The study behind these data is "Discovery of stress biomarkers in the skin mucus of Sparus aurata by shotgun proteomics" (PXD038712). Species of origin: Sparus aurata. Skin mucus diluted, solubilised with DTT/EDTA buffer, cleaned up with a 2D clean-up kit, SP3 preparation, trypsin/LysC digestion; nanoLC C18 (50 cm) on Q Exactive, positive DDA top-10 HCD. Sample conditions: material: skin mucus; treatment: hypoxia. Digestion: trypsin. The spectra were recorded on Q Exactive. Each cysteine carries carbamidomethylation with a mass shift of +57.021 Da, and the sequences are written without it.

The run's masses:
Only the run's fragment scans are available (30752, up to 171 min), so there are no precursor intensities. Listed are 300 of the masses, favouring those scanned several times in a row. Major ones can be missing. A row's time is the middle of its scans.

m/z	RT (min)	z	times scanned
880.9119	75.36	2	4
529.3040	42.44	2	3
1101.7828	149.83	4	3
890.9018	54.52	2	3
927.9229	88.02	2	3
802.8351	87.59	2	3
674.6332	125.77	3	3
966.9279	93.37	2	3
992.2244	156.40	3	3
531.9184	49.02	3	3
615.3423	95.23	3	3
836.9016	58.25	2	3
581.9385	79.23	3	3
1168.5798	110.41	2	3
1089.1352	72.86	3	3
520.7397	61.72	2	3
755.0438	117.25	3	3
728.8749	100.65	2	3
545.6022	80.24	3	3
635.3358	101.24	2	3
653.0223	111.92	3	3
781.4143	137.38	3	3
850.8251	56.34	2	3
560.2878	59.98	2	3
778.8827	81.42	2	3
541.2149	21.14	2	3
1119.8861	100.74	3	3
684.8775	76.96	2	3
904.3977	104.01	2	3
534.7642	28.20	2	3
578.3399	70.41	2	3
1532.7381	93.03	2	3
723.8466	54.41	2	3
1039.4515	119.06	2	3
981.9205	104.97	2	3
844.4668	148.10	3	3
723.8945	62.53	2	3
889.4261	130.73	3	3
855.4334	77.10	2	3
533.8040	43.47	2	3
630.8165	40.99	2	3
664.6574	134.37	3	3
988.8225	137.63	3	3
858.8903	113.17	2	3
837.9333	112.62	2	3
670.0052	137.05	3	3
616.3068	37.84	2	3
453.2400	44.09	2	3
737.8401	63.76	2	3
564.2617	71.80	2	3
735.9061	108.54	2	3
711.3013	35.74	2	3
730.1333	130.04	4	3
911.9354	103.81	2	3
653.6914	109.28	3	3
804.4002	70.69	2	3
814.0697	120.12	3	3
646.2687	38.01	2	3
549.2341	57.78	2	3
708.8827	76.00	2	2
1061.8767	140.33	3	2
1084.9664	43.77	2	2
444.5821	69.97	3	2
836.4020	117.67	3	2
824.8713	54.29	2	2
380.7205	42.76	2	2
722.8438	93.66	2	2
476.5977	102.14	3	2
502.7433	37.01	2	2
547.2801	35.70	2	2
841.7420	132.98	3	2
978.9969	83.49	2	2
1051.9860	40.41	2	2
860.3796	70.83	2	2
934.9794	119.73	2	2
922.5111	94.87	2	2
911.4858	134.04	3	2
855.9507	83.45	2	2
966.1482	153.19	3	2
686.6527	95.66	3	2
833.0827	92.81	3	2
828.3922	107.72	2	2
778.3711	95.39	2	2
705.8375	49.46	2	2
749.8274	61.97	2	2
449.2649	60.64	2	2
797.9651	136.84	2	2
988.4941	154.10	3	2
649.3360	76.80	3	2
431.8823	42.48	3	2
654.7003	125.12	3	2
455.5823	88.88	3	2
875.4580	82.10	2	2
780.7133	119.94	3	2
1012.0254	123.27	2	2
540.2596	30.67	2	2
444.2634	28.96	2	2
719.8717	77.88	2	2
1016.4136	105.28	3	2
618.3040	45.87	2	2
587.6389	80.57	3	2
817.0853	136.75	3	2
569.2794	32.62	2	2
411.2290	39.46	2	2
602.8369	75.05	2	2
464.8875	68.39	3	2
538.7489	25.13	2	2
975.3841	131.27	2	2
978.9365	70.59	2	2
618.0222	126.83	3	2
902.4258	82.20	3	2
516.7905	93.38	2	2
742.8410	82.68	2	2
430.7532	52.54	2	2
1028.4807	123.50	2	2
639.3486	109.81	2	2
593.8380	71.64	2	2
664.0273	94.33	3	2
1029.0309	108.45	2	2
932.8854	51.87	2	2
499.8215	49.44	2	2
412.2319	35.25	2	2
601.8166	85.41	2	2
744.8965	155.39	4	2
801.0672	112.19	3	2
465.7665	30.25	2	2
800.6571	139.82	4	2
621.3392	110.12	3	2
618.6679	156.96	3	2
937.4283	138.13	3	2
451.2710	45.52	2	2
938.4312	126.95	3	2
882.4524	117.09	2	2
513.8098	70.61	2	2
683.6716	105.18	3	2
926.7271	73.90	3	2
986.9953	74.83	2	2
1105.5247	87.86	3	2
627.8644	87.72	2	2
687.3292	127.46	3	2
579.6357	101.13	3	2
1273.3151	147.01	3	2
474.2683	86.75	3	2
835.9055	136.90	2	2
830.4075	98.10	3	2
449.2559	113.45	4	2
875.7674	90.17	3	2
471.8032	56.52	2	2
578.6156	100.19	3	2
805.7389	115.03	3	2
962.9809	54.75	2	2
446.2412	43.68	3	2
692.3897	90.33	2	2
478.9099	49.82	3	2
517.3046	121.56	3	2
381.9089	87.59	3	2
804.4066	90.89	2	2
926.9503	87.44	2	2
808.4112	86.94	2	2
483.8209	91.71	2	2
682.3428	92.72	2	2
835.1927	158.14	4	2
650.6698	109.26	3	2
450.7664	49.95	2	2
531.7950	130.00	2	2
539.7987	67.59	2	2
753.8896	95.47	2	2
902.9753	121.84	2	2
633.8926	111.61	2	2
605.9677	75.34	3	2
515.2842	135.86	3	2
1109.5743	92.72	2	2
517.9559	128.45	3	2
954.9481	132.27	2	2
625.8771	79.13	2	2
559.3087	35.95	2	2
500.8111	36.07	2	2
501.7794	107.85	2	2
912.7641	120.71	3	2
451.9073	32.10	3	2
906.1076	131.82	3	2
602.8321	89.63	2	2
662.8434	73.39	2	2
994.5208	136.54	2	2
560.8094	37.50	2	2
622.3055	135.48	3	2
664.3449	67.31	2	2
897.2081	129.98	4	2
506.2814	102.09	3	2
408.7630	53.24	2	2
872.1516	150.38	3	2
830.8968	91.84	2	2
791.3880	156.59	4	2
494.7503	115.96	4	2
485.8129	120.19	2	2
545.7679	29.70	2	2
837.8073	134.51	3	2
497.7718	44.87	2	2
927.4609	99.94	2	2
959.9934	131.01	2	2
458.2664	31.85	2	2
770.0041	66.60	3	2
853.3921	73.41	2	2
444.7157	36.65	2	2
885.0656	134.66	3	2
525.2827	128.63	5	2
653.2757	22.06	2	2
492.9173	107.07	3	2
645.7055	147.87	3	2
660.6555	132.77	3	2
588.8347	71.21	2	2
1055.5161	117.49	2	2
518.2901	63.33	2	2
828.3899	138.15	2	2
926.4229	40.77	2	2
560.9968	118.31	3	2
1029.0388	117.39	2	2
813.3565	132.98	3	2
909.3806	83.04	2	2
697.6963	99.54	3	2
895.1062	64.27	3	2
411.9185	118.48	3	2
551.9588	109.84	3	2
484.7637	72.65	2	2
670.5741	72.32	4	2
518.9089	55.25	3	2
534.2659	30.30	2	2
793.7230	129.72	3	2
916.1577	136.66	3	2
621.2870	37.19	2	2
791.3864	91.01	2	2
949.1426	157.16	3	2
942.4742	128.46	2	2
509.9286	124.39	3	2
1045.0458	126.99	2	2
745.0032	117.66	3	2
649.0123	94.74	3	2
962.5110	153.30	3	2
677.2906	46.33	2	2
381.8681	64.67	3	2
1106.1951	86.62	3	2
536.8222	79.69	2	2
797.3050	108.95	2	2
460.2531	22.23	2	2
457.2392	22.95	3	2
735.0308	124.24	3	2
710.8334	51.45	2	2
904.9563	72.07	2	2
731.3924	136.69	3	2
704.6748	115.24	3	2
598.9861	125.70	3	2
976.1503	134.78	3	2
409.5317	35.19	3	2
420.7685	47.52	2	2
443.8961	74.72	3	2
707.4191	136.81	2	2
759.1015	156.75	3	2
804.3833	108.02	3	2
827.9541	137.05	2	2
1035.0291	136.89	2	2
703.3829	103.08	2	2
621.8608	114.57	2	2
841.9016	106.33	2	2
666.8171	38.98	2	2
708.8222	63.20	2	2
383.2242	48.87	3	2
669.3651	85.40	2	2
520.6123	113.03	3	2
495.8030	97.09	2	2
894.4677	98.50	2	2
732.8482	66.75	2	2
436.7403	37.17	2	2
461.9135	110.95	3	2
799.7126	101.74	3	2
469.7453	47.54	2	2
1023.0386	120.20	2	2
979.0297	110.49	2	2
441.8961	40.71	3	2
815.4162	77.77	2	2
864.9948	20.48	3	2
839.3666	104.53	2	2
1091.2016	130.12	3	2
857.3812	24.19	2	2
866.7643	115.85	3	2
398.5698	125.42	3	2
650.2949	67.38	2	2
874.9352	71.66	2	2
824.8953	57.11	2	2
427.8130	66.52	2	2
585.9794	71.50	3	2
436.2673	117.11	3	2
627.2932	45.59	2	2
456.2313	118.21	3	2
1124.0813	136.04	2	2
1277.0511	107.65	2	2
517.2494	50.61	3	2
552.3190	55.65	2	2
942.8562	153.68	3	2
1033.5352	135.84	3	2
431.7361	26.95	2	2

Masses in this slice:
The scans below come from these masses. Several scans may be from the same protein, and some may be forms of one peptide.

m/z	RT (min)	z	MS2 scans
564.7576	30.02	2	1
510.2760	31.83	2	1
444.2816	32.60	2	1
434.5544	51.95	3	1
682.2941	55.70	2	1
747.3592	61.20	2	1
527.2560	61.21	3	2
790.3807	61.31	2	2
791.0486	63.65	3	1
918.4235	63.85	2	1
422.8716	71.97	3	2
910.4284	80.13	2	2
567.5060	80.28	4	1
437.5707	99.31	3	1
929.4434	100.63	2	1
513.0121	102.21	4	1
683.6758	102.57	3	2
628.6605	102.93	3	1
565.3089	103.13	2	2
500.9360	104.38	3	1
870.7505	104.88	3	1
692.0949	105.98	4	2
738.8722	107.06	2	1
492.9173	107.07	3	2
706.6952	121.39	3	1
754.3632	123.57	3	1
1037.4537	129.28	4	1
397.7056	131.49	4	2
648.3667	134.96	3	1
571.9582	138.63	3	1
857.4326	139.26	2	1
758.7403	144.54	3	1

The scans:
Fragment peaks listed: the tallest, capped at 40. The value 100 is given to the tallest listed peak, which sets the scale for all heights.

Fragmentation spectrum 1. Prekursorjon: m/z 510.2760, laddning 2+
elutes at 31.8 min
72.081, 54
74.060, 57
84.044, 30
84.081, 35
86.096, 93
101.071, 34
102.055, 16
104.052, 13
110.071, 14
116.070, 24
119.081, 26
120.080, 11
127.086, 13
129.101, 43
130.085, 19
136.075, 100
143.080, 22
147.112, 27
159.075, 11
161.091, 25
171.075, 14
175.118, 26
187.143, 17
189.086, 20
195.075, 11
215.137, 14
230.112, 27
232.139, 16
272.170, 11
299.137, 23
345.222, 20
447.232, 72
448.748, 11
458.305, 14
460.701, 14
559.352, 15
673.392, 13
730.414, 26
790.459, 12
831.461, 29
Ions assigned:
y1: 175.118
y2: 232.139
y3: 345.222
y4: 458.305
y5: 559.352
y6: 673.392
y7: 730.414
y8: 831.461
b2: 189.086
b2-H2O: 171.075
a2: 161.091
immonium T: 74.060
immonium L/I: 86.096
Putative peptide: STTGNTILGR (confidence 99%)
Protein: GTPase IMAP family member 7-like (LOC115591705, A0A671V9X4)

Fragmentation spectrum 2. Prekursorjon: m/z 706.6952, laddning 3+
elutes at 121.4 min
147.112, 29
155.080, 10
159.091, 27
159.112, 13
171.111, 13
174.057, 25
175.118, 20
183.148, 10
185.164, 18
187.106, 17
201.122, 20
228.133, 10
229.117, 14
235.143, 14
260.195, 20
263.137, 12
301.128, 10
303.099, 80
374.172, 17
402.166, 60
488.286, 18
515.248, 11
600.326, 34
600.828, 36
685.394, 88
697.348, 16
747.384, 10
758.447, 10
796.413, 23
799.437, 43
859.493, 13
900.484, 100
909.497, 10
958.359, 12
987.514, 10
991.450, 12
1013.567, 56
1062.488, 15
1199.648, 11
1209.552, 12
Ions assigned:
y1: 147.112
y2: 260.195
y7: 747.384
y9: 991.450
y10: 1062.488
y11: 1209.552
b2: 229.117
b6: 697.348
b7: 796.413
b8: 909.497
a2: 201.122
Putative peptide: DLKPENVLFADEGEDSVLK (confidence 90%)
Protein: Ribosomal protein S6 kinase (RPS6KA4, A0A671U4D1)

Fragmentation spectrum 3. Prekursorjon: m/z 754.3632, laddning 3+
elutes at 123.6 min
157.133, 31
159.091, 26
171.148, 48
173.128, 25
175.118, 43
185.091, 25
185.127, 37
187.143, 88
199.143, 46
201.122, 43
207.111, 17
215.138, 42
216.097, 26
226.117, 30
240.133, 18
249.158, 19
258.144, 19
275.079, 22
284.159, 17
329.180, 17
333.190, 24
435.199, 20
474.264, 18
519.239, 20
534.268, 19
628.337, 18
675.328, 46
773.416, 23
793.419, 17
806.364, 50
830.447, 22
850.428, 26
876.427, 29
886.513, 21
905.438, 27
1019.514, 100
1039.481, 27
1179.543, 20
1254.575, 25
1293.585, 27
Ions assigned:
y1: 175.118
y3: 435.199
y4: 534.268
y7: 876.427
y8: 1039.481
y10: 1254.575
b2-H2O: 185.091
b3-H2O: 284.159
Putative peptide: TTVTM[+15.9949]QSIQSQYNDIVMER at M+1 (confidence 90%)
Protein: Desmoplakin b (LOC115591463, A0A671W225)

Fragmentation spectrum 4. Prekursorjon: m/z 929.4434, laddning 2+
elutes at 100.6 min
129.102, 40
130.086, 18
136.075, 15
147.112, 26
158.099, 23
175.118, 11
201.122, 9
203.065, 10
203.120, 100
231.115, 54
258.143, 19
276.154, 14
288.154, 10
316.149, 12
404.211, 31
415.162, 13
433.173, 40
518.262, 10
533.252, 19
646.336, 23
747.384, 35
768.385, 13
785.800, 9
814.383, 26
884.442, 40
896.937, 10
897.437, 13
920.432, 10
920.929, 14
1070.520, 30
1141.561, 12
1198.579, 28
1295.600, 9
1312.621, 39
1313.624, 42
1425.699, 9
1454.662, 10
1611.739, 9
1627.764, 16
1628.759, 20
Ions assigned:
y1: 147.112
y2: 276.154
y4: 404.211
y5: 533.252
y6: 646.336
y7: 747.384
y8: 884.442
y9: 1070.520
y10: 1141.561
y11: 1198.579
y12: 1312.621
y13: 1425.699
y15: 1627.764
y15^2: 814.383
b2: 231.115
b4: 433.173
b13: 1454.662
y1-H2O: 129.102
y1-NH3: 130.086
y2-H2O: 258.143
y12-NH3: 1295.600
b4-H2O: 415.162
a2: 203.120
precursor-H2O^2: 920.432
precursor-NH3^2: 920.929
int SD: 203.065
int SDI: 316.149
y12+i: 1313.624
y15+i: 1628.759
Putative peptide: MVSDINGAWHTLEGAEK (confidence 99%)
Protein: Actinin alpha 4 (ACTN4, A0A671WKF9)

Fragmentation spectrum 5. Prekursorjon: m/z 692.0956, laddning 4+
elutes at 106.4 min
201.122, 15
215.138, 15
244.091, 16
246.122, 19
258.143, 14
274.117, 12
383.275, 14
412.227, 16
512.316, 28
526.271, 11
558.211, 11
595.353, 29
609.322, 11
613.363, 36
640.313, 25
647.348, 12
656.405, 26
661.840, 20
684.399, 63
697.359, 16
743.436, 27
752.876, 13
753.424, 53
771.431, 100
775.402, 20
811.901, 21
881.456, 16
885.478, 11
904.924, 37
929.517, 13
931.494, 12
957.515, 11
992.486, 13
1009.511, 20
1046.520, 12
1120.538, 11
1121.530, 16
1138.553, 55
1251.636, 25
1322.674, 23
Ions assigned:
y3: 412.227
y4: 526.271
y5: 640.313
y7: 881.456
y8: 1009.511
y9: 1138.553
y10: 1251.636
y11: 1322.674
y11^2: 661.840
y12^2: 697.359
y16^2: 904.924
b3: 383.275
b4: 512.316
b5: 613.363
b6: 684.399
b7: 771.431
b8: 957.515
b20^2: 1120.538
y2-NH3: 258.143
y8-NH3: 992.486
y9-NH3: 1121.530
y13-NH3^2: 752.876
b5-H2O: 595.353
b7-H2O: 753.424
a6: 656.405
a7: 743.436
a8: 929.517
int DQ: 244.091
int SW-CO: 246.122
int SW: 274.117
Putative peptide: RLIETASWGDDQAAIEQQLNNHQK (confidence 99%)
Protein: Desmoplakin b (LOC115591463, A0A671W225)

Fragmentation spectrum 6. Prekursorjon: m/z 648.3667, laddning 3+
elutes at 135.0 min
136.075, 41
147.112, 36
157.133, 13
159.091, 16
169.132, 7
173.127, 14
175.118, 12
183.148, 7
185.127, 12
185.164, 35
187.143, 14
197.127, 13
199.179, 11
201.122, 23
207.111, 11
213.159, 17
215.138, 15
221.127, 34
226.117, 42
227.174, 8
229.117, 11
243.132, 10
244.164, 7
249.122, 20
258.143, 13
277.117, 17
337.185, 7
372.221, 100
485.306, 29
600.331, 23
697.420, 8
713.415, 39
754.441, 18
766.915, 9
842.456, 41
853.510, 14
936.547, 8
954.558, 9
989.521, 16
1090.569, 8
Ions assigned:
y1: 147.112
y3: 372.221
y4: 485.306
y5: 600.331
y6: 713.415
y7: 842.456
y8: 989.521
y9: 1090.569
b2: 213.159
b6: 697.420
b7: 754.441
b8: 853.510
b9: 954.558
y2-NH3: 258.143
b9-H2O: 936.547
a2: 185.164
int VT-CO: 173.127
int VT: 201.122
int LE-CO: 215.138
int TF-CO: 221.127
int PQ: 226.117
int ID: 229.117
int LE: 243.132
int TF: 249.122
int FE: 277.117
Putative peptide: VLNKLEGVTFEIDLPQK (confidence 99%)
Protein: Copper transport protein ATOX1 (atox1, Q53HX5)

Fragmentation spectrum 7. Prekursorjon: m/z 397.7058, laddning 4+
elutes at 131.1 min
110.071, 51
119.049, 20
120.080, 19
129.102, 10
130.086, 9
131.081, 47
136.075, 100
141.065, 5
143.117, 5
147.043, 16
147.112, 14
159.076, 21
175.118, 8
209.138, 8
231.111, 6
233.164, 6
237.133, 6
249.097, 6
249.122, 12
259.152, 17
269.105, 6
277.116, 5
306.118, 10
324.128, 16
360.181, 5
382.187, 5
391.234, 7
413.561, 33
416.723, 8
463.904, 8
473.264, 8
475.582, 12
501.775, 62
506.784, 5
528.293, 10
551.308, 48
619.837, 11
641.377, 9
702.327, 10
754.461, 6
Ions assigned:
y1: 175.118
y3^2: 259.152
y5^2: 360.181
y6^2: 416.723
y7^2: 473.264
y8^2: 501.775
y9^2: 551.308
y10^2: 619.837
y10^3: 413.561
y12^3: 475.582
y5-NH3: 702.327
int HV-CO: 209.138
int HV: 237.133
int GEH-H2O: 306.118
int GEH: 324.128
immonium H: 110.071
immonium Y: 136.075
Putative peptide: YGEHVGLLSDRWR (confidence 99%)
Protein: Desmoplakin b (LOC115591463, A0A671W225)

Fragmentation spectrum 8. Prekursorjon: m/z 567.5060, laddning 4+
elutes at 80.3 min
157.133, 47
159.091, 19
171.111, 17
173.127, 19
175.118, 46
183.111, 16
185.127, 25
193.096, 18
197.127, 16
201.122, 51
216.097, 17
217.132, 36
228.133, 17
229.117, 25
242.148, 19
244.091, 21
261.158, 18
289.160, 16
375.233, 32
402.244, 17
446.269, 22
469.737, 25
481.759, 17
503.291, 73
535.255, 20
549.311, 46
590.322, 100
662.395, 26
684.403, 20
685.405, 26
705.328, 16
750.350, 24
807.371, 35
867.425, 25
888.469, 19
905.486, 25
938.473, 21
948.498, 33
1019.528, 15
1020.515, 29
Ions assigned:
y1: 175.118
y3: 375.233
y4: 446.269
y5: 503.291
y6: 590.322
y7: 750.350
y8: 807.371
b7: 867.425
b8: 938.473
b8^2: 469.737
b9^2: 535.255
int SGA: 216.097
int GAV: 228.133
Putative peptide: PKHEFEVAMTCEGCSGAVTR at M+1 (confidence 99%)
Protein: Copper transport protein ATOX1 (atox1, Q53HX5)

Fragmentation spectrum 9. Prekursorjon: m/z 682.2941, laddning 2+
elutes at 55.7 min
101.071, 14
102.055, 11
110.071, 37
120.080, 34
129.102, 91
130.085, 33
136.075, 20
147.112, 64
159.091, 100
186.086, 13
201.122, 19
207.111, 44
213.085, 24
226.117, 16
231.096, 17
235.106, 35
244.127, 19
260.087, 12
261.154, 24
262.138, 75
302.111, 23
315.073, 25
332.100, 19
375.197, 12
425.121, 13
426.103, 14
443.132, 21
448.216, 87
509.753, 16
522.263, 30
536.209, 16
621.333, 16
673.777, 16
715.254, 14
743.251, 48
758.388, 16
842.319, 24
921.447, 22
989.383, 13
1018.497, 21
Ions assigned:
y1: 147.112
y2: 261.154
y3: 375.197
y4: 522.263
y5: 621.333
y6: 758.388
y7: 921.447
b3: 332.100
b4: 443.132
b6: 743.251
b7: 842.319
b8: 989.383
y1-H2O: 129.102
y1-NH3: 130.085
y2-NH3: 244.127
b3-NH3: 315.073
b4-H2O: 425.121
b4-NH3: 426.103
a6: 715.254
precursor-NH3^2: 673.777
immonium H: 110.071
immonium F: 120.080
immonium Y: 136.075
Putative peptide: CNGQ[-17.0265]YHVFNNK (confidence 60%); alternatively CN[-17.0265]GQYHVFNNK (confidence 15%); alternatively anything else (confidence 25%)
Protein: GTPase IMAP family member 7-like (LOC115591705, A0A671V9X4), if the peptide is right

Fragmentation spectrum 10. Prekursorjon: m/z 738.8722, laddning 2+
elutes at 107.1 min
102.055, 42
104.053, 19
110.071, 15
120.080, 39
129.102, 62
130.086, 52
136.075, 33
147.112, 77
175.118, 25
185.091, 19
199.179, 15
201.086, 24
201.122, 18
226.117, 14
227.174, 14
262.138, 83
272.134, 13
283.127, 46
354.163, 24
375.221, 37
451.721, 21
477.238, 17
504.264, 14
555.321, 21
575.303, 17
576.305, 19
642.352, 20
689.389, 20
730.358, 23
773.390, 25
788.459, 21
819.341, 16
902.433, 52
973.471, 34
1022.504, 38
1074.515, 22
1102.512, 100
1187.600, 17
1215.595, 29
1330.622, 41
Ions assigned:
y1: 147.112
y2: 262.138
y3: 375.221
y4: 504.264
y5: 575.303
b2: 272.134
b5: 555.321
b6: 642.352
b7: 773.390
b8: 902.433
b8^2: 451.721
b9: 973.471
b10: 1102.512
b11: 1215.595
b12: 1330.622
y1-H2O: 129.102
y1-NH3: 130.086
y11-H2O: 1187.600
a10: 1074.515
precursor-NH3^2: 730.358
int EA: 201.086
immonium E: 102.055
immonium M: 104.053
Putative peptide: RDVLASMEAELDK (confidence 99%)
Protein: Desmoplakin b (LOC115591463, A0A671W225)

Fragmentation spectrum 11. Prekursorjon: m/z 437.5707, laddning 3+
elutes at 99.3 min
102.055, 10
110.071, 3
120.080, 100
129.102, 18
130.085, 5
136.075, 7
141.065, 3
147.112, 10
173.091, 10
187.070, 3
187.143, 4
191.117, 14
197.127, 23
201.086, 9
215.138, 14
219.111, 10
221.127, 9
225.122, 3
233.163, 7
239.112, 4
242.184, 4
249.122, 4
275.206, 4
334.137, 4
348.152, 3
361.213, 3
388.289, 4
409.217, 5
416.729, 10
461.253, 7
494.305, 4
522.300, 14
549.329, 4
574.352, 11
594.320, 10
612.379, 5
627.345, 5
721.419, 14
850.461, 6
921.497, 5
Ions assigned:
y1: 147.112
y2: 275.206
y3: 388.289
y5: 574.352
y6: 721.419
y6^2: 361.213
y7: 850.461
y8: 921.497
y8^2: 461.253
y1-H2O: 129.102
y1-NH3: 130.085
y7-H2O^2: 416.729
b2-H2O: 225.122
a1: 102.055
a2: 215.138
int AE-CO: 173.091
int GE: 187.070
int FA-CO: 191.117
int AE: 201.086
int FA: 219.111
int LK: 242.184
int EFG: 334.137
int FAE: 348.152
immonium F: 120.080
Putative peptide: ELFAEFGELKK (confidence 99%)
Protein: RRM domain-containing protein (LOC115591047, A0A671TNQ9)

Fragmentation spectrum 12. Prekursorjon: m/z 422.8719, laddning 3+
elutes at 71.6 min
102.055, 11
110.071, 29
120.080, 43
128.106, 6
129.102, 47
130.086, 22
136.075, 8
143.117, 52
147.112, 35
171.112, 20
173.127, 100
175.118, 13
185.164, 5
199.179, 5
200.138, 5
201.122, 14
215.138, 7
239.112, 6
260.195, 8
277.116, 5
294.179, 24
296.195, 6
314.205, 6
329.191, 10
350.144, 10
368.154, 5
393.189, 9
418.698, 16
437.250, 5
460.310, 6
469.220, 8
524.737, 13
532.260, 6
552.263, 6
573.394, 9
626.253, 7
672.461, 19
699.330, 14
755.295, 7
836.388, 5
Ions assigned:
y1: 147.112
y2: 294.179
y4: 552.263
y5: 699.330
y6: 836.388
y6^2: 418.698
y7^2: 469.220
b2: 201.122
y1-H2O: 129.102
y1-NH3: 130.086
y8-H2O^2: 524.737
a2: 173.127
int TH: 239.112
int FE: 277.116
int ETH-H2O: 350.144
int ETH: 368.154
immonium E: 102.055
immonium H: 110.071
immonium F: 120.080
Putative peptide: SLETHFEEFK (confidence 99%)
Protein: Desmoplakin b (LOC115591463, A0A671W225)

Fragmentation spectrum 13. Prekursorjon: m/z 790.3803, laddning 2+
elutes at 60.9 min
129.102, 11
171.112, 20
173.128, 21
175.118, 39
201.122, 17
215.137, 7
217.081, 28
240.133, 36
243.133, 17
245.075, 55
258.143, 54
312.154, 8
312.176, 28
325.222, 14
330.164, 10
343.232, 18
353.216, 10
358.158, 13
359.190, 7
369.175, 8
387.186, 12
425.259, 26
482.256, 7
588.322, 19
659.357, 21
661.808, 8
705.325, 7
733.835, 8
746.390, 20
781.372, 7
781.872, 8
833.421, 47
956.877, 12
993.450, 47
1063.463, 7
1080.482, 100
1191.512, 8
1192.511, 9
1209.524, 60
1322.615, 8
Ions assigned:
y1: 175.118
y2: 312.176
y3: 425.259
y4: 588.322
y5: 659.357
y6: 746.390
y7: 833.421
y8: 993.450
y9: 1080.482
y10: 1209.524
y11: 1322.615
y11^2: 661.808
y12^2: 705.325
y13^2: 733.835
b2: 171.112
b3: 258.143
y9-NH3: 1063.463
y10-H2O: 1191.512
b3-H2O: 240.133
b4-H2O: 353.216
b5-H2O: 482.256
precursor-H2O^2: 781.372
int SL-CO: 173.128
int SL: 201.122
int LE-CO: 215.137
int ES: 217.081
int LE: 243.133
int SLE-H2O: 312.154
int SLE: 330.164
int GSLE: 387.186
precursor-H2O^2+i: 781.872
y10-H2O+i: 1192.511
Putative peptide: LGSLESCSSAYLHR (confidence 99%)
Protein: Desmoplakin b (LOC115591463, A0A671W225)

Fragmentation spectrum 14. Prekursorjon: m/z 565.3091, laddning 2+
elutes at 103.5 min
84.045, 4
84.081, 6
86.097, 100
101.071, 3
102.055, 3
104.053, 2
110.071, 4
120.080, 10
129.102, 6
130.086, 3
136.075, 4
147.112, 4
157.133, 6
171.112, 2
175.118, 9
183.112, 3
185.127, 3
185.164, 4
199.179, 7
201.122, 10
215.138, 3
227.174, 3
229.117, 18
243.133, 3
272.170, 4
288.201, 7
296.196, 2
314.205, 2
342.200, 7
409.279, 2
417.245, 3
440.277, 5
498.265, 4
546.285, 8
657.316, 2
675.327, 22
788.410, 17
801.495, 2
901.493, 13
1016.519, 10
Ions assigned:
y1: 175.118
y2: 288.201
y3: 417.245
y4: 546.285
y5: 675.327
y6: 788.410
y7: 901.493
y8: 1016.519
b2: 229.117
b3: 342.200
y5-H2O: 657.316
a2: 201.122
a3: 314.205
int LL-CO: 199.179
int LE-CO: 215.138
int LL: 227.174
int LE: 243.133
immonium E-H2O: 84.045
immonium L/I: 86.097
immonium E: 102.055
Putative peptide: IDLLEEELR (confidence 99%)
Protein: Desmoplakin b (LOC115591463, A0A671W225)

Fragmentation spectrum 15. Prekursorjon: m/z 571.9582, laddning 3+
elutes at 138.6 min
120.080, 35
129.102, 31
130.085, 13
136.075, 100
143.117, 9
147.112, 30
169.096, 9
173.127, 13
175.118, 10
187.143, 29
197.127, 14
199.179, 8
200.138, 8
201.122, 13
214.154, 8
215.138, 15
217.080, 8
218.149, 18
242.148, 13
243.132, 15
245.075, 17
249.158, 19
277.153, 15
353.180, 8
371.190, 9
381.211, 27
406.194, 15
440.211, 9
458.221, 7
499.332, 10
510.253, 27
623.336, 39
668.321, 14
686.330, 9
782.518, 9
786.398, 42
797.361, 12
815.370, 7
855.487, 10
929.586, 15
Ions assigned:
y1: 147.112
y2: 218.149
y3: 381.211
y4: 510.253
y5: 623.336
y6: 786.398
b2: 242.148
b3: 371.190
b4: 458.221
b6: 686.330
b7: 815.370
y1-H2O: 129.102
y1-NH3: 130.085
y2-H2O: 200.138
y2-NH3: 201.122
b3-H2O: 353.180
b4-H2O: 440.211
b6-H2O: 668.321
b7-H2O: 797.361
a2: 214.154
int LE-CO: 215.138
int ES: 217.080
int LE: 243.132
int DE: 245.075
int LY-CO: 249.158
int LY: 277.153
int ELY: 406.194
immonium Y: 136.075
Putative peptide: QLESIDELYLEYAK (confidence 99%)
Protein: Actinin alpha 4 (ACTN4, A0A671WKF9)

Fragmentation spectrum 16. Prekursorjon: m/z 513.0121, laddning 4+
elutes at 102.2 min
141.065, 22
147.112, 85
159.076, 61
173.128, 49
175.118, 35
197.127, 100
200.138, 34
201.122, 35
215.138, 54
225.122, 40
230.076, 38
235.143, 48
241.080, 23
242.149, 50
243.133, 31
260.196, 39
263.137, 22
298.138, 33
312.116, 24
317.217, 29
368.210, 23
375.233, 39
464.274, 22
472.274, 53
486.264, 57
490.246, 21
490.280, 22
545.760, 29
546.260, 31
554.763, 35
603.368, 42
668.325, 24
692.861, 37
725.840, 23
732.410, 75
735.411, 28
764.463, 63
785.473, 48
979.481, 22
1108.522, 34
Ions assigned:
y1: 147.112
y2: 260.196
y3: 317.217
y6: 735.411
y6^2: 368.210
y8: 979.481
y8^2: 490.246
y9: 1108.522
y9^2: 554.763
y11^2: 668.325
y12^2: 725.840
b2: 200.138
b5: 486.264
y9-H2O^2: 545.760
y9-H2O^2+i: 546.260
Putative peptide: KAGTQIDNIEEDFRDGLK (confidence 99%)
Protein: Actinin alpha 4 (ACTN4, A0A671WKF9)

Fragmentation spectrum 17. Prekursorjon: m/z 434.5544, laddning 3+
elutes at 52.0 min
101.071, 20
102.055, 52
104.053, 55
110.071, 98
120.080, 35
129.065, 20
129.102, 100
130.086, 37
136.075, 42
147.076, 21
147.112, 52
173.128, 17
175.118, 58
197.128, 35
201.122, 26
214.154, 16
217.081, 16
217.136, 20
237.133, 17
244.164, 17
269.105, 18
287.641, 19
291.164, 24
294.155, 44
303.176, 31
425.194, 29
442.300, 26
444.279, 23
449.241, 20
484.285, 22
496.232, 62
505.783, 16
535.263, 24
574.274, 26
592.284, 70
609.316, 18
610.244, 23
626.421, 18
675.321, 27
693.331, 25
Ions assigned:
y1: 175.118
y2: 303.176
y4: 535.263
y5: 592.284
y6: 693.331
b3: 294.155
b4: 425.194
b5: 496.232
b6: 609.316
y5-H2O: 574.274
y5-H2O^2: 287.641
y6-H2O: 675.321
a2: 129.102
int VH: 237.133
int HM: 269.105
immonium Q: 101.071
immonium M: 104.053
immonium H: 110.071
Putative peptide: GVHMAITGTMQR (confidence 99%)
Protein: Desmoplakin b (LOC115591463, A0A671W225)

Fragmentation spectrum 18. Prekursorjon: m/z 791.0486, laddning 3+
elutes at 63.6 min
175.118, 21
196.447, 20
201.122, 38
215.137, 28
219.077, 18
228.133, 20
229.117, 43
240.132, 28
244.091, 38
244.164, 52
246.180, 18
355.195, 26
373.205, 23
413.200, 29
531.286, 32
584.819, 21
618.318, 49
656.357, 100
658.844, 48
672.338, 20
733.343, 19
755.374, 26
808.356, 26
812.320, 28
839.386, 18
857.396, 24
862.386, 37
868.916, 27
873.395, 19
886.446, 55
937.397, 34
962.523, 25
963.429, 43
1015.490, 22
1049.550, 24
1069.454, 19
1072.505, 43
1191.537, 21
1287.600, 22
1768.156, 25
Ions assigned:
y2: 244.164
y3: 373.205
y6: 656.357
y8: 886.446
y9: 1015.490
y10: 1072.505
y12: 1287.600
b9: 857.396
y3-H2O: 355.195
b9-H2O: 839.386
int EPSV: 413.200
Putative peptide: SASNGPTEIVQTNGETEPSVEPK (confidence 90%)
Protein: AP-1 complex subunit gamma (AP1G1, A0A671XXD9)

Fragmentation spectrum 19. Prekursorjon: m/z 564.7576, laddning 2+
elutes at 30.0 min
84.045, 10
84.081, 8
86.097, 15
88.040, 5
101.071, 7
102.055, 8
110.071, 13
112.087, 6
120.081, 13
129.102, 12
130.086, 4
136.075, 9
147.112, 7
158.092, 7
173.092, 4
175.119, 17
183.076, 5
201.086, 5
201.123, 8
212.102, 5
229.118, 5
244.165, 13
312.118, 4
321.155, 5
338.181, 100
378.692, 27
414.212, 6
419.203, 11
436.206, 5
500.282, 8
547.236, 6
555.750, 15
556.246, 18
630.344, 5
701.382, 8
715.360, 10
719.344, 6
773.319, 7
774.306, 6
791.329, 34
Ions assigned:
y1: 175.119
y2: 338.181
y5^2: 378.692
y6^2: 436.206
b6: 791.329
y1-NH3: 158.092
y2-NH3: 321.155
b6-H2O: 773.319
b6-NH3: 774.306
a1: 101.071
precursor-H2O^2: 555.750
precursor-NH3^2: 556.246
int DFR: 419.203
immonium E-H2O: 84.045
immonium D: 88.040
immonium E: 102.055
immonium R-NH3: 112.087
immonium F: 120.081
immonium Y: 136.075
Putative peptide: QEDFRDYR (confidence 95%)
Protein: Actinin alpha 4 (ACTN4, A0A671WKF9)

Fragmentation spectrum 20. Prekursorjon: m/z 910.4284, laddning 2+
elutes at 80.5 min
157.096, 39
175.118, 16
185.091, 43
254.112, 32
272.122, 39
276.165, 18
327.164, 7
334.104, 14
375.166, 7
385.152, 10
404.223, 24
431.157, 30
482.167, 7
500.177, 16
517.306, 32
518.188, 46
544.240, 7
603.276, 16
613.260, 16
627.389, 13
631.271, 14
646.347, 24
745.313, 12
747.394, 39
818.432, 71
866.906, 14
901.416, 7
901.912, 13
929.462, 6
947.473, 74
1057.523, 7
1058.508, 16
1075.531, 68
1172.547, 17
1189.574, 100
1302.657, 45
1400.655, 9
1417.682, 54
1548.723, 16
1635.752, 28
Ions assigned:
y1: 175.118
y2: 276.165
y3: 404.223
y4: 517.306
y5: 646.347
y6: 747.394
y7: 818.432
y8: 947.473
y9: 1075.531
y10: 1189.574
y11: 1302.657
y12: 1417.682
y13: 1548.723
y14: 1635.752
y15^2: 866.906
b2: 185.091
b3: 272.122
b5: 518.188
b6: 631.271
b7: 745.313
y8-H2O: 929.462
y9-H2O: 1057.523
y9-NH3: 1058.508
y10-NH3: 1172.547
y12-NH3: 1400.655
b3-H2O: 254.112
b4-H2O: 385.152
b5-H2O: 500.177
b6-H2O: 613.260
a2: 157.096
a6: 603.276
precursor-H2O^2: 901.416
precursor-NH3^2: 901.912
int SMD: 334.104
int PSMD: 431.157
int PSMDL: 544.240
Putative peptide: SPSMDLNQEATELQTR (confidence 99%)
Protein: Desmoplakin b (LOC115591463, A0A671W225)

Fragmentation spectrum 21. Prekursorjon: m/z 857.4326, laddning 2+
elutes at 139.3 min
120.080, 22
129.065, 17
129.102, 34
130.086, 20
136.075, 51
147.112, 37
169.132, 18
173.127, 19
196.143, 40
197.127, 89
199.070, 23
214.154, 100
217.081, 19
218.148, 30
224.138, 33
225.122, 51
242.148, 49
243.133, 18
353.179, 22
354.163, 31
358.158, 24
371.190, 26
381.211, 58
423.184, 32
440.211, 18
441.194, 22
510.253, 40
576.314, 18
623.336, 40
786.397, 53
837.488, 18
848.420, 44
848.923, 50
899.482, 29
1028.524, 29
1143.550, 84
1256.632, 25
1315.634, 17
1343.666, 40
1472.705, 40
Same neutral mass as scan 15, at another charge. The peaks in common include scan 15's b2, b3, y1, y2, y3, y4, y5 and y6.
Ions assigned:
y1: 147.112
y2: 218.148
y3: 381.211
y4: 510.253
y5: 623.336
y6: 786.397
y7: 899.482
y8: 1028.524
y9: 1143.550
y10: 1256.632
y11: 1343.666
y12: 1472.705
b2: 242.148
b3: 371.190
y1-H2O: 129.102
y1-NH3: 130.086
b2-H2O: 224.138
b2-NH3: 225.122
b3-H2O: 353.179
b3-NH3: 354.163
b4-H2O: 440.211
b4-NH3: 441.194
b11-H2O: 1315.634
a2: 214.154
precursor-H2O^2: 848.420
int ES-H2O: 199.070
int ES: 217.081
int LE: 243.133
int IDE: 358.158
immonium Y: 136.075
precursor-H2O^2+i: 848.923
Putative peptide: QLESIDELYLEYAK (confidence 99%)
Protein: Actinin alpha 4 (ACTN4, A0A671WKF9)

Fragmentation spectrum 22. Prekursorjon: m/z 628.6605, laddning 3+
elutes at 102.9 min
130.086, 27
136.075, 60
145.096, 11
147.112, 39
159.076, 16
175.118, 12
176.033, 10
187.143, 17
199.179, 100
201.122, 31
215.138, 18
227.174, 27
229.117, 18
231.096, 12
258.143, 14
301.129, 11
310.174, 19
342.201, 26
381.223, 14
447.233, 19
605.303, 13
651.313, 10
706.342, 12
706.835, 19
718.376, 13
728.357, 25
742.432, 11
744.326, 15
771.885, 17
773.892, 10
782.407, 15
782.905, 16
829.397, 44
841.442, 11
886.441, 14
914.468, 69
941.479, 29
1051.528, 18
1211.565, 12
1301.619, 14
Ions assigned:
y1: 147.112
y2: 310.174
y3: 447.233
y7: 914.468
y8: 1051.528
y10: 1301.619
y10^2: 651.313
y12^2: 771.885
y13^2: 829.397
b2: 227.174
b3: 342.201
y1-NH3: 130.086
y11-H2O^2: 706.342
y11-NH3^2: 706.835
a2: 199.179
int LD-CO: 201.122
int LD: 229.117
int YH: 301.129
int PQLEH: 605.303
immonium Y: 136.075
Putative peptide: LLDLQSYHPQLEHYK (confidence 99%)
Protein: Desmoplakin b (LOC115591463, A0A671W225)
Probably mixed in: LPPGEYAIVPSTFQPHK [z=3] - y3 381.223, b7 728.357, b8 841.442, y8 941.479

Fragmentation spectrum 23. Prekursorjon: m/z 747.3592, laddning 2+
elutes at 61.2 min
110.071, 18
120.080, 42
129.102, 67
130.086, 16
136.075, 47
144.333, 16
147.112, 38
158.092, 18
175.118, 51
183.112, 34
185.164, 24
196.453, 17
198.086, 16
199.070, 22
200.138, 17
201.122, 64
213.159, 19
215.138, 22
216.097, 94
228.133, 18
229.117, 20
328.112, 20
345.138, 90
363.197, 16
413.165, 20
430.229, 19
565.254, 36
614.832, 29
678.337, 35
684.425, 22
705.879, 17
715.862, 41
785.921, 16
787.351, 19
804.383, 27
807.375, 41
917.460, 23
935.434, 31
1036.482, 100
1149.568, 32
Ions assigned:
y1: 175.118
y3: 363.197
y5: 565.254
y6: 678.337
y7: 807.375
y8: 935.434
y9: 1036.482
y10: 1149.568
b2: 216.097
b3: 345.138
y1-NH3: 158.092
b2-H2O: 198.086
b2-NH3: 199.070
b3-NH3: 328.112
int IS-H2O: 183.112
int IS: 201.122
int IT: 215.138
Putative peptide: TNEITQEISDSTR (confidence 99%)
Protein: Mitogen-activated protein kinase kinase kinase kinase (MAP4K3, A0A671WZI9)

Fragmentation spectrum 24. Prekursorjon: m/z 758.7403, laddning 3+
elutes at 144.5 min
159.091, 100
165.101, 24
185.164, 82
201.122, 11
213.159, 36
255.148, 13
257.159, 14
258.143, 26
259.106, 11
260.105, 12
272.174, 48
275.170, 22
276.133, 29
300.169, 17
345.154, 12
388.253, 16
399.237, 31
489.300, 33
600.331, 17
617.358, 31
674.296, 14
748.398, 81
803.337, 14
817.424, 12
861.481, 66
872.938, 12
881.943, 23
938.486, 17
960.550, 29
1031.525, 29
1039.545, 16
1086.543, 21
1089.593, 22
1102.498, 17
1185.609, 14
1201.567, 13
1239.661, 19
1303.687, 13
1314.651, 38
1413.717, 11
Ions assigned:
y2: 275.170
y3: 388.253
y4: 489.300
y5: 617.358
y6: 748.398
y7: 861.481
y8: 960.550
y9: 1089.593
y11: 1303.687
y14^2: 817.424
y15^2: 881.943
y16^2: 938.486
y17^2: 1031.525
b2: 213.159
b3: 399.237
b9: 1086.543
b10: 1185.609
b11: 1314.651
b12: 1413.717
y2-H2O: 257.159
y2-NH3: 258.143
y5-NH3: 600.331
y15-H2O^2: 872.938
a2: 185.164
int MQ: 260.105
int WI-CO: 272.174
int WI: 300.169
immonium W: 159.091
Putative peptide: LVWIESDKDVEVLMQTLQK (confidence 99%)
Protein: Copper transport protein ATOX1 (atox1, Q53HX5)

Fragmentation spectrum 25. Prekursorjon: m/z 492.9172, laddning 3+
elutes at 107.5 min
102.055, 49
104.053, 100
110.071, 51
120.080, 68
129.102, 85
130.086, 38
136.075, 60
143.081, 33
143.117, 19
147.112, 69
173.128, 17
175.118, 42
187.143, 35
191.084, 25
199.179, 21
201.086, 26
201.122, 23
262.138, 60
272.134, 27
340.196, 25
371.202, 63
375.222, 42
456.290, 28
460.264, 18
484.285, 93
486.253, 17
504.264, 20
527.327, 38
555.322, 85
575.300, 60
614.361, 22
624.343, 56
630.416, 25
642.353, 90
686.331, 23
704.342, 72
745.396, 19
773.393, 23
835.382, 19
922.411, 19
Same neutral mass as scan 10, in a different charge state and at about the same time. The peaks in common include scan 10's b5, b6, b7, y1, y2, y3, y4 and y5.
Ions assigned:
y1: 147.112
y2: 262.138
y3: 375.222
y4: 504.264
y5: 575.300
y6: 704.342
y7: 835.382
y8: 922.411
b2: 272.134
b3: 371.202
b4: 484.285
b5: 555.322
b6: 642.353
b7: 773.393
y1-H2O: 129.102
y1-NH3: 130.086
y4-H2O: 486.253
y6-H2O: 686.331
b6-H2O: 624.343
a4: 456.290
a5: 527.327
a6: 614.361
a7: 745.396
int EA: 201.086
immonium E: 102.055
immonium M: 104.053
Putative peptide: RDVLASMEAELDK (confidence 99%)
Protein: Desmoplakin b (LOC115591463, A0A671W225)

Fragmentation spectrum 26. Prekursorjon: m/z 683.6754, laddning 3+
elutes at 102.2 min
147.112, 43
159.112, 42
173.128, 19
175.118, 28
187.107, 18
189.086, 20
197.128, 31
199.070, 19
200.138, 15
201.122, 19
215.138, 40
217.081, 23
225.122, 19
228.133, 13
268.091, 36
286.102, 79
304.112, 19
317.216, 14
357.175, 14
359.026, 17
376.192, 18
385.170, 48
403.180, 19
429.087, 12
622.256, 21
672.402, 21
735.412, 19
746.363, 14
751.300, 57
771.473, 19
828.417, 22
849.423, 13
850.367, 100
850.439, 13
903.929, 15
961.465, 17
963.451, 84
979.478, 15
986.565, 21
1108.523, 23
Same neutral mass as scan 16, in a different charge state and at about the same time. The peaks in common include scan 16's b2, y1, y3, y6, y8 and y9.
Ions assigned:
y1: 147.112
y3: 317.216
y3^2: 159.112
y6: 735.412
y7: 850.439
y8: 979.478
y9: 1108.523
b2: 200.138
b8: 828.417
y8-H2O: 961.465
int QID: 357.175
Putative peptide: KAGTQIDNIEEDFRDGLK (confidence 90%)
Protein: Actinin alpha 4 (ACTN4, A0A671WKF9)
Probably mixed in: DTSVIVEMDNSR [z=2] - y1 175.118, b2 217.081, b3 304.112, y3 376.192, b4 403.180, y5 622.256, y6 751.300, y7 850.367, y8 963.451

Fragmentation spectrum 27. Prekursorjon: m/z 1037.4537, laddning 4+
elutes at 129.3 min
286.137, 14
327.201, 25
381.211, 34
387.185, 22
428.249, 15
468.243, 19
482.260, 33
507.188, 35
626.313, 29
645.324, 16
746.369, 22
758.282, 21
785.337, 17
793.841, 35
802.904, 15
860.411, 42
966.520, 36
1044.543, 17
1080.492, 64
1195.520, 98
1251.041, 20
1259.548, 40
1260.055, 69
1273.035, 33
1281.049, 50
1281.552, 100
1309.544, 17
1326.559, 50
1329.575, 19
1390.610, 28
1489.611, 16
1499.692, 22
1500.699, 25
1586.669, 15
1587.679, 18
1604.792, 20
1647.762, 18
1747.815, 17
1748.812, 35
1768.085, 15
Ions assigned:
y3: 381.211
y4: 482.260
y5: 645.324
y6: 746.369
y7: 860.411
y9: 1080.492
y10: 1195.520
y11: 1326.559
y12: 1489.611
y13: 1586.669
y13^2: 793.841
b3: 286.137
b4: 387.185
b25^2: 1281.049
b26^2: 1329.575
y11-NH3: 1309.544
b15-NH3: 1587.679
int DPYM: 507.188
b25^2+i: 1281.552
Putative peptide: GDLTGGMTQHYARSEVVHGGGN[+0.9840]GYDPYMDGYNTYTFSK (confidence 25%); alternatively GDLTGGMTQHYAR[+0.9840]SEVVHGGGNGYDPYMDGYNTYTFSK (confidence 10%); alternatively anything else (confidence 65%)
Protein: Desmoplakin b (LOC115591463, A0A671W225), if the peptide is right

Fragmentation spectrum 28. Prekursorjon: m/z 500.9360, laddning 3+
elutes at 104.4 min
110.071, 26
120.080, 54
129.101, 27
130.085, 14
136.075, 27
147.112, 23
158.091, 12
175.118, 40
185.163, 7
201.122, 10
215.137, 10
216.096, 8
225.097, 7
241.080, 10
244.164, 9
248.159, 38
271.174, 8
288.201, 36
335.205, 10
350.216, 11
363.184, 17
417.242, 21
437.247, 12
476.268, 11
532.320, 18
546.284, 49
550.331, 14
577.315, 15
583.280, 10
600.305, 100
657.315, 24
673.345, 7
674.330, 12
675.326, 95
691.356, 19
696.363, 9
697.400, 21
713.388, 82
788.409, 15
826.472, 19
Compared with scan 14, the neutral mass is about 371.18 Da heavier. The peaks in common include that scan's y1, y2, y3, y4, y5 and y6. Moved by the same mass: that scan's b2 to 600.305 (b5 here), b3 to 713.388 (b6 here).
Ions assigned:
y1: 175.118
y2: 288.201
y3: 417.242
y4: 546.284
y5: 675.326
y6: 788.409
b2: 216.096
b5: 600.305
b6: 713.388
b7: 826.472
y1-NH3: 158.091
y2-NH3: 271.174
y5-H2O: 657.315
b5-NH3: 583.280
b6-NH3: 696.363
Putative peptide: NTRIDLLEEELR (confidence 90%)
Protein: Desmoplakin b (LOC115591463, A0A671W225)
Probably mixed in: IVHSLFLNTLDTK [z=3] - y1 147.112, y2 248.159, b3 350.216, y3 363.184, b4 437.247, y4 476.268, b5 550.331, y5 577.315, y6 691.356, b6 697.400

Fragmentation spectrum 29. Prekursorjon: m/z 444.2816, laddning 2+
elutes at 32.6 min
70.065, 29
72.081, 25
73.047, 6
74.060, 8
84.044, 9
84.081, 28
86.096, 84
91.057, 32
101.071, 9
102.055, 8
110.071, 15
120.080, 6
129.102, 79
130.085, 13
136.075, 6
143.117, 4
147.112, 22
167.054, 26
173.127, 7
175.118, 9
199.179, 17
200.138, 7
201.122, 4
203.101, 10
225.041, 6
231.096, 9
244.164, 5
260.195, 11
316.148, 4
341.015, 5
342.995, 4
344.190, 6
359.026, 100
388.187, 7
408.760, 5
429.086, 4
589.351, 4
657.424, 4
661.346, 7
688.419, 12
Ions assigned:
y1: 147.112
y2: 260.195
y5: 589.351
y6: 688.419
y7^2: 408.760
b2: 200.138
y1-H2O: 129.102
y1-NH3: 130.085
int VDT: 316.148
immonium V: 72.081
immonium T: 74.060
immonium K-NH3: 84.081
immonium L/I: 86.096
Putative peptide: AKVDTLLK (confidence 99%)
Protein: Desmoplakin b (LOC115591463, A0A671W225)

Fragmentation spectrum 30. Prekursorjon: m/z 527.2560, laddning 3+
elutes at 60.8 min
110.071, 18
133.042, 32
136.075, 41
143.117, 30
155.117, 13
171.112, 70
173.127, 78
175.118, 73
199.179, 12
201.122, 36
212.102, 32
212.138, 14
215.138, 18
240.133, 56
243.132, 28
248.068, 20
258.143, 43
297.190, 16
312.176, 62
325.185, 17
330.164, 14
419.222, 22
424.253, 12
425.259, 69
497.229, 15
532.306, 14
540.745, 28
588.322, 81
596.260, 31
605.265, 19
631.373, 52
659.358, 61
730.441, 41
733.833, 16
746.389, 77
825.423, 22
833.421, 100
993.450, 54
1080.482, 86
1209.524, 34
Same neutral mass as scan 13, in a different charge state and at about the same time. The peaks in common include that scan's y4, y5, y6, y7, y8, y9, y10 and y13^2.
Ions assigned:
y1: 175.118
y2: 312.176
y3: 425.259
y4: 588.322
y5: 659.358
y6: 746.389
y7: 833.421
y8: 993.450
y8^2: 497.229
y9: 1080.482
y9^2: 540.745
y10: 1209.524
y10^2: 605.265
y13^2: 733.833
b2: 171.112
b3: 258.143
y10-H2O^2: 596.260
b3-H2O: 240.133
a2: 143.117
int SL-CO: 173.127
int SL: 201.122
int LE-CO: 215.138
int LE: 243.132
int SC: 248.068
int SLE: 330.164
immonium H: 110.071
immonium C(cam): 133.042
immonium Y: 136.075
Putative peptide: LGSLESCSSAYLHR (confidence 99%)
Protein: Desmoplakin b (LOC115591463, A0A671W225)
Probably mixed in: GGPLVVISQGK [z=2] - b3 212.102, b4 325.185, y4 419.222, b5 424.253, y5 532.306, y6 631.373, y7 730.441

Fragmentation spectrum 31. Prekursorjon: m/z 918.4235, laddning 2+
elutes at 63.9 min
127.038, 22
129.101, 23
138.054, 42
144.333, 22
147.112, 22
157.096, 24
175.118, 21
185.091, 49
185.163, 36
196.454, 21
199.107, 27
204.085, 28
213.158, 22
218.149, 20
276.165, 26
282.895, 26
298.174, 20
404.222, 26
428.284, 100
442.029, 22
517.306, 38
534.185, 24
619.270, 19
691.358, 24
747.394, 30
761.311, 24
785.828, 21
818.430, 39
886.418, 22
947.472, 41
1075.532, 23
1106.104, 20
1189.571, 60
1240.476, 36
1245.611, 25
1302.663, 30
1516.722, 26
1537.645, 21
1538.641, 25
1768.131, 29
Against scan 20, the neutral mass is about 15.99 Da heavier. Shared peaks include that scan's y3, y4, y6, y7, y8, y9, y10 and y11. Moved by the same mass: scan 20's b5 to 534.185, b7 to 761.311.
Ions assigned:
y1: 175.118
y2: 276.165
y3: 404.222
y4: 517.306
y6: 747.394
y7: 818.430
y8: 947.472
y9: 1075.532
y10: 1189.571
y11: 1302.663
b2: 185.091
b5: 534.185
b7: 761.311
a2: 157.096
precursor-CH4SO^2: 886.418
Putative peptide: SPSM[+15.9949]DLNQEATELQTR (confidence 99%)
Protein: Desmoplakin b (LOC115591463, A0A671W225)

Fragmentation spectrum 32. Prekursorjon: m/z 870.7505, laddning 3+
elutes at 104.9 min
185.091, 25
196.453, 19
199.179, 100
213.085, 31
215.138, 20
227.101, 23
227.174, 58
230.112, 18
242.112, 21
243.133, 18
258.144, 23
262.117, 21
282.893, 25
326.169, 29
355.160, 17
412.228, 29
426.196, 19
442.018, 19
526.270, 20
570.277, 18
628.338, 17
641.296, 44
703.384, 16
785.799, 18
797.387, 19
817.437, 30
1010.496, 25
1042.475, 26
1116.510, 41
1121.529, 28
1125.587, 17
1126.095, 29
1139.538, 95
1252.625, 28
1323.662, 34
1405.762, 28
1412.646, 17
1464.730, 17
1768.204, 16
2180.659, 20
Ions assigned:
y3: 412.228
y4: 526.270
y5: 641.296
y8: 1010.496
y9: 1139.538
y9^2: 570.277
y10: 1252.625
y11: 1323.662
b2: 227.174
y2-NH3: 258.144
y9-H2O: 1121.529
a2: 199.179
int IE-CO: 215.138
int IE: 243.133
Putative peptide: LIETASWGDDQAAIEQQLN[+0.9840]NHQK (confidence 85%); alternatively LIETASWGDDQAAIEQQLNN[+0.9840]HQK (confidence 5%)
Protein: Desmoplakin b (LOC115591463, A0A671W225)

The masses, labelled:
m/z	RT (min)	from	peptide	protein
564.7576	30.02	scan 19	QEDFRDYR	ACTN4
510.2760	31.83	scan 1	STTGNTILGR	GTPase IMAP family member 7-like (A0A671V9X4)
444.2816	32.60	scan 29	AKVDTLLK	Desmoplakin b (A0A671W225)
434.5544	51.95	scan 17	GVHMAITGTMQR	Desmoplakin b (A0A671W225)
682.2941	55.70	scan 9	CNGQ[-17.0265]YHVFNNK (uncertain)	GTPase IMAP family member 7-like (A0A671V9X4), if the peptide is right
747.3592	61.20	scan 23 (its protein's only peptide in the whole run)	TNEITQEISDSTR	MAP4K3 (rests on one peptide)
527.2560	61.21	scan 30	LGSLESCSSAYLHR	Desmoplakin b (A0A671W225)
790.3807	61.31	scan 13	LGSLESCSSAYLHR	Desmoplakin b (A0A671W225)
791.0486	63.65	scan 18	SASNGPTEIVQTNGETEPSVEPK	AP1G1
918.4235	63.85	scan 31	SPSM[+15.9949]DLNQEATELQTR	Desmoplakin b (A0A671W225)
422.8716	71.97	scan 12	SLETHFEEFK	Desmoplakin b (A0A671W225)
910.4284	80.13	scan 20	SPSMDLNQEATELQTR	Desmoplakin b (A0A671W225)
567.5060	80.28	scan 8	PKHEFEVAMTCEGCSGAVTR at M+1	atox1
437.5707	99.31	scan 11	ELFAEFGELKK	RRM domain-containing protein (A0A671TNQ9)
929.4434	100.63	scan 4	MVSDINGAWHTLEGAEK	ACTN4
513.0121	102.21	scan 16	KAGTQIDNIEEDFRDGLK	ACTN4
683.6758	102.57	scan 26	KAGTQIDNIEEDFRDGLK	ACTN4
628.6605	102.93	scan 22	LLDLQSYHPQLEHYK	Desmoplakin b (A0A671W225)
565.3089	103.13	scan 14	IDLLEEELR	Desmoplakin b (A0A671W225)
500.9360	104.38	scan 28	NTRIDLLEEELR	Desmoplakin b (A0A671W225)
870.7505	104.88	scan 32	LIETASWGDDQAAIEQQLN[+0.9840]NHQK (site uncertain)	Desmoplakin b (A0A671W225)
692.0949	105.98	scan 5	RLIETASWGDDQAAIEQQLNNHQK	Desmoplakin b (A0A671W225)
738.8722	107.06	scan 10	RDVLASMEAELDK	Desmoplakin b (A0A671W225)
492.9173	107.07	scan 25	RDVLASMEAELDK	Desmoplakin b (A0A671W225)
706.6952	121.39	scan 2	DLKPENVLFADEGEDSVLK	RPS6KA4
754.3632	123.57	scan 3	TTVTM[+15.9949]QSIQSQYNDIVMER at M+1	Desmoplakin b (A0A671W225)
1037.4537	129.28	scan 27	GDLTGGMTQHYARSEVVHGGGN[+0.9840]GYDPYMDGYNTYTFSK (only a guess)	Desmoplakin b (A0A671W225), if the peptide is right
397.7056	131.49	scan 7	YGEHVGLLSDRWR	Desmoplakin b (A0A671W225)
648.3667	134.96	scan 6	VLNKLEGVTFEIDLPQK	atox1
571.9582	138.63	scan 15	QLESIDELYLEYAK	ACTN4
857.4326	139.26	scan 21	QLESIDELYLEYAK	ACTN4
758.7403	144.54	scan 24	LVWIESDKDVEVLMQTLQK	atox1

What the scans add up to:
- Scans 3, 5, 7, 10, 12, 13, 14, 17, 20, 22, 25, 28, 29, 30, 31 and 32: 13 peptides of Desmoplakin b (LOC115591463, A0A671W225). These scans cover residues 181-192, 222-245, 357-364, 608-617, 848-861, 917-929, 951-963, 973-987, 1082-1097, 1126-1137 and 1290-1308 of its 4676 residues. Scan 27 may belong here too.
- Scans 4, 15, 16, 19, 21 and 26: 4 peptides of Actinin alpha 4 (ACTN4, A0A671WKF9). These scans cover residues 34-51, 300-307, 347-363 and 490-503 of its 814 residues.
- Scans 6, 8 and 24: 3 peptides of Copper transport protein ATOX1 (atox1, Q53HX5). These scans cover residues 2-57 of its 68 residues.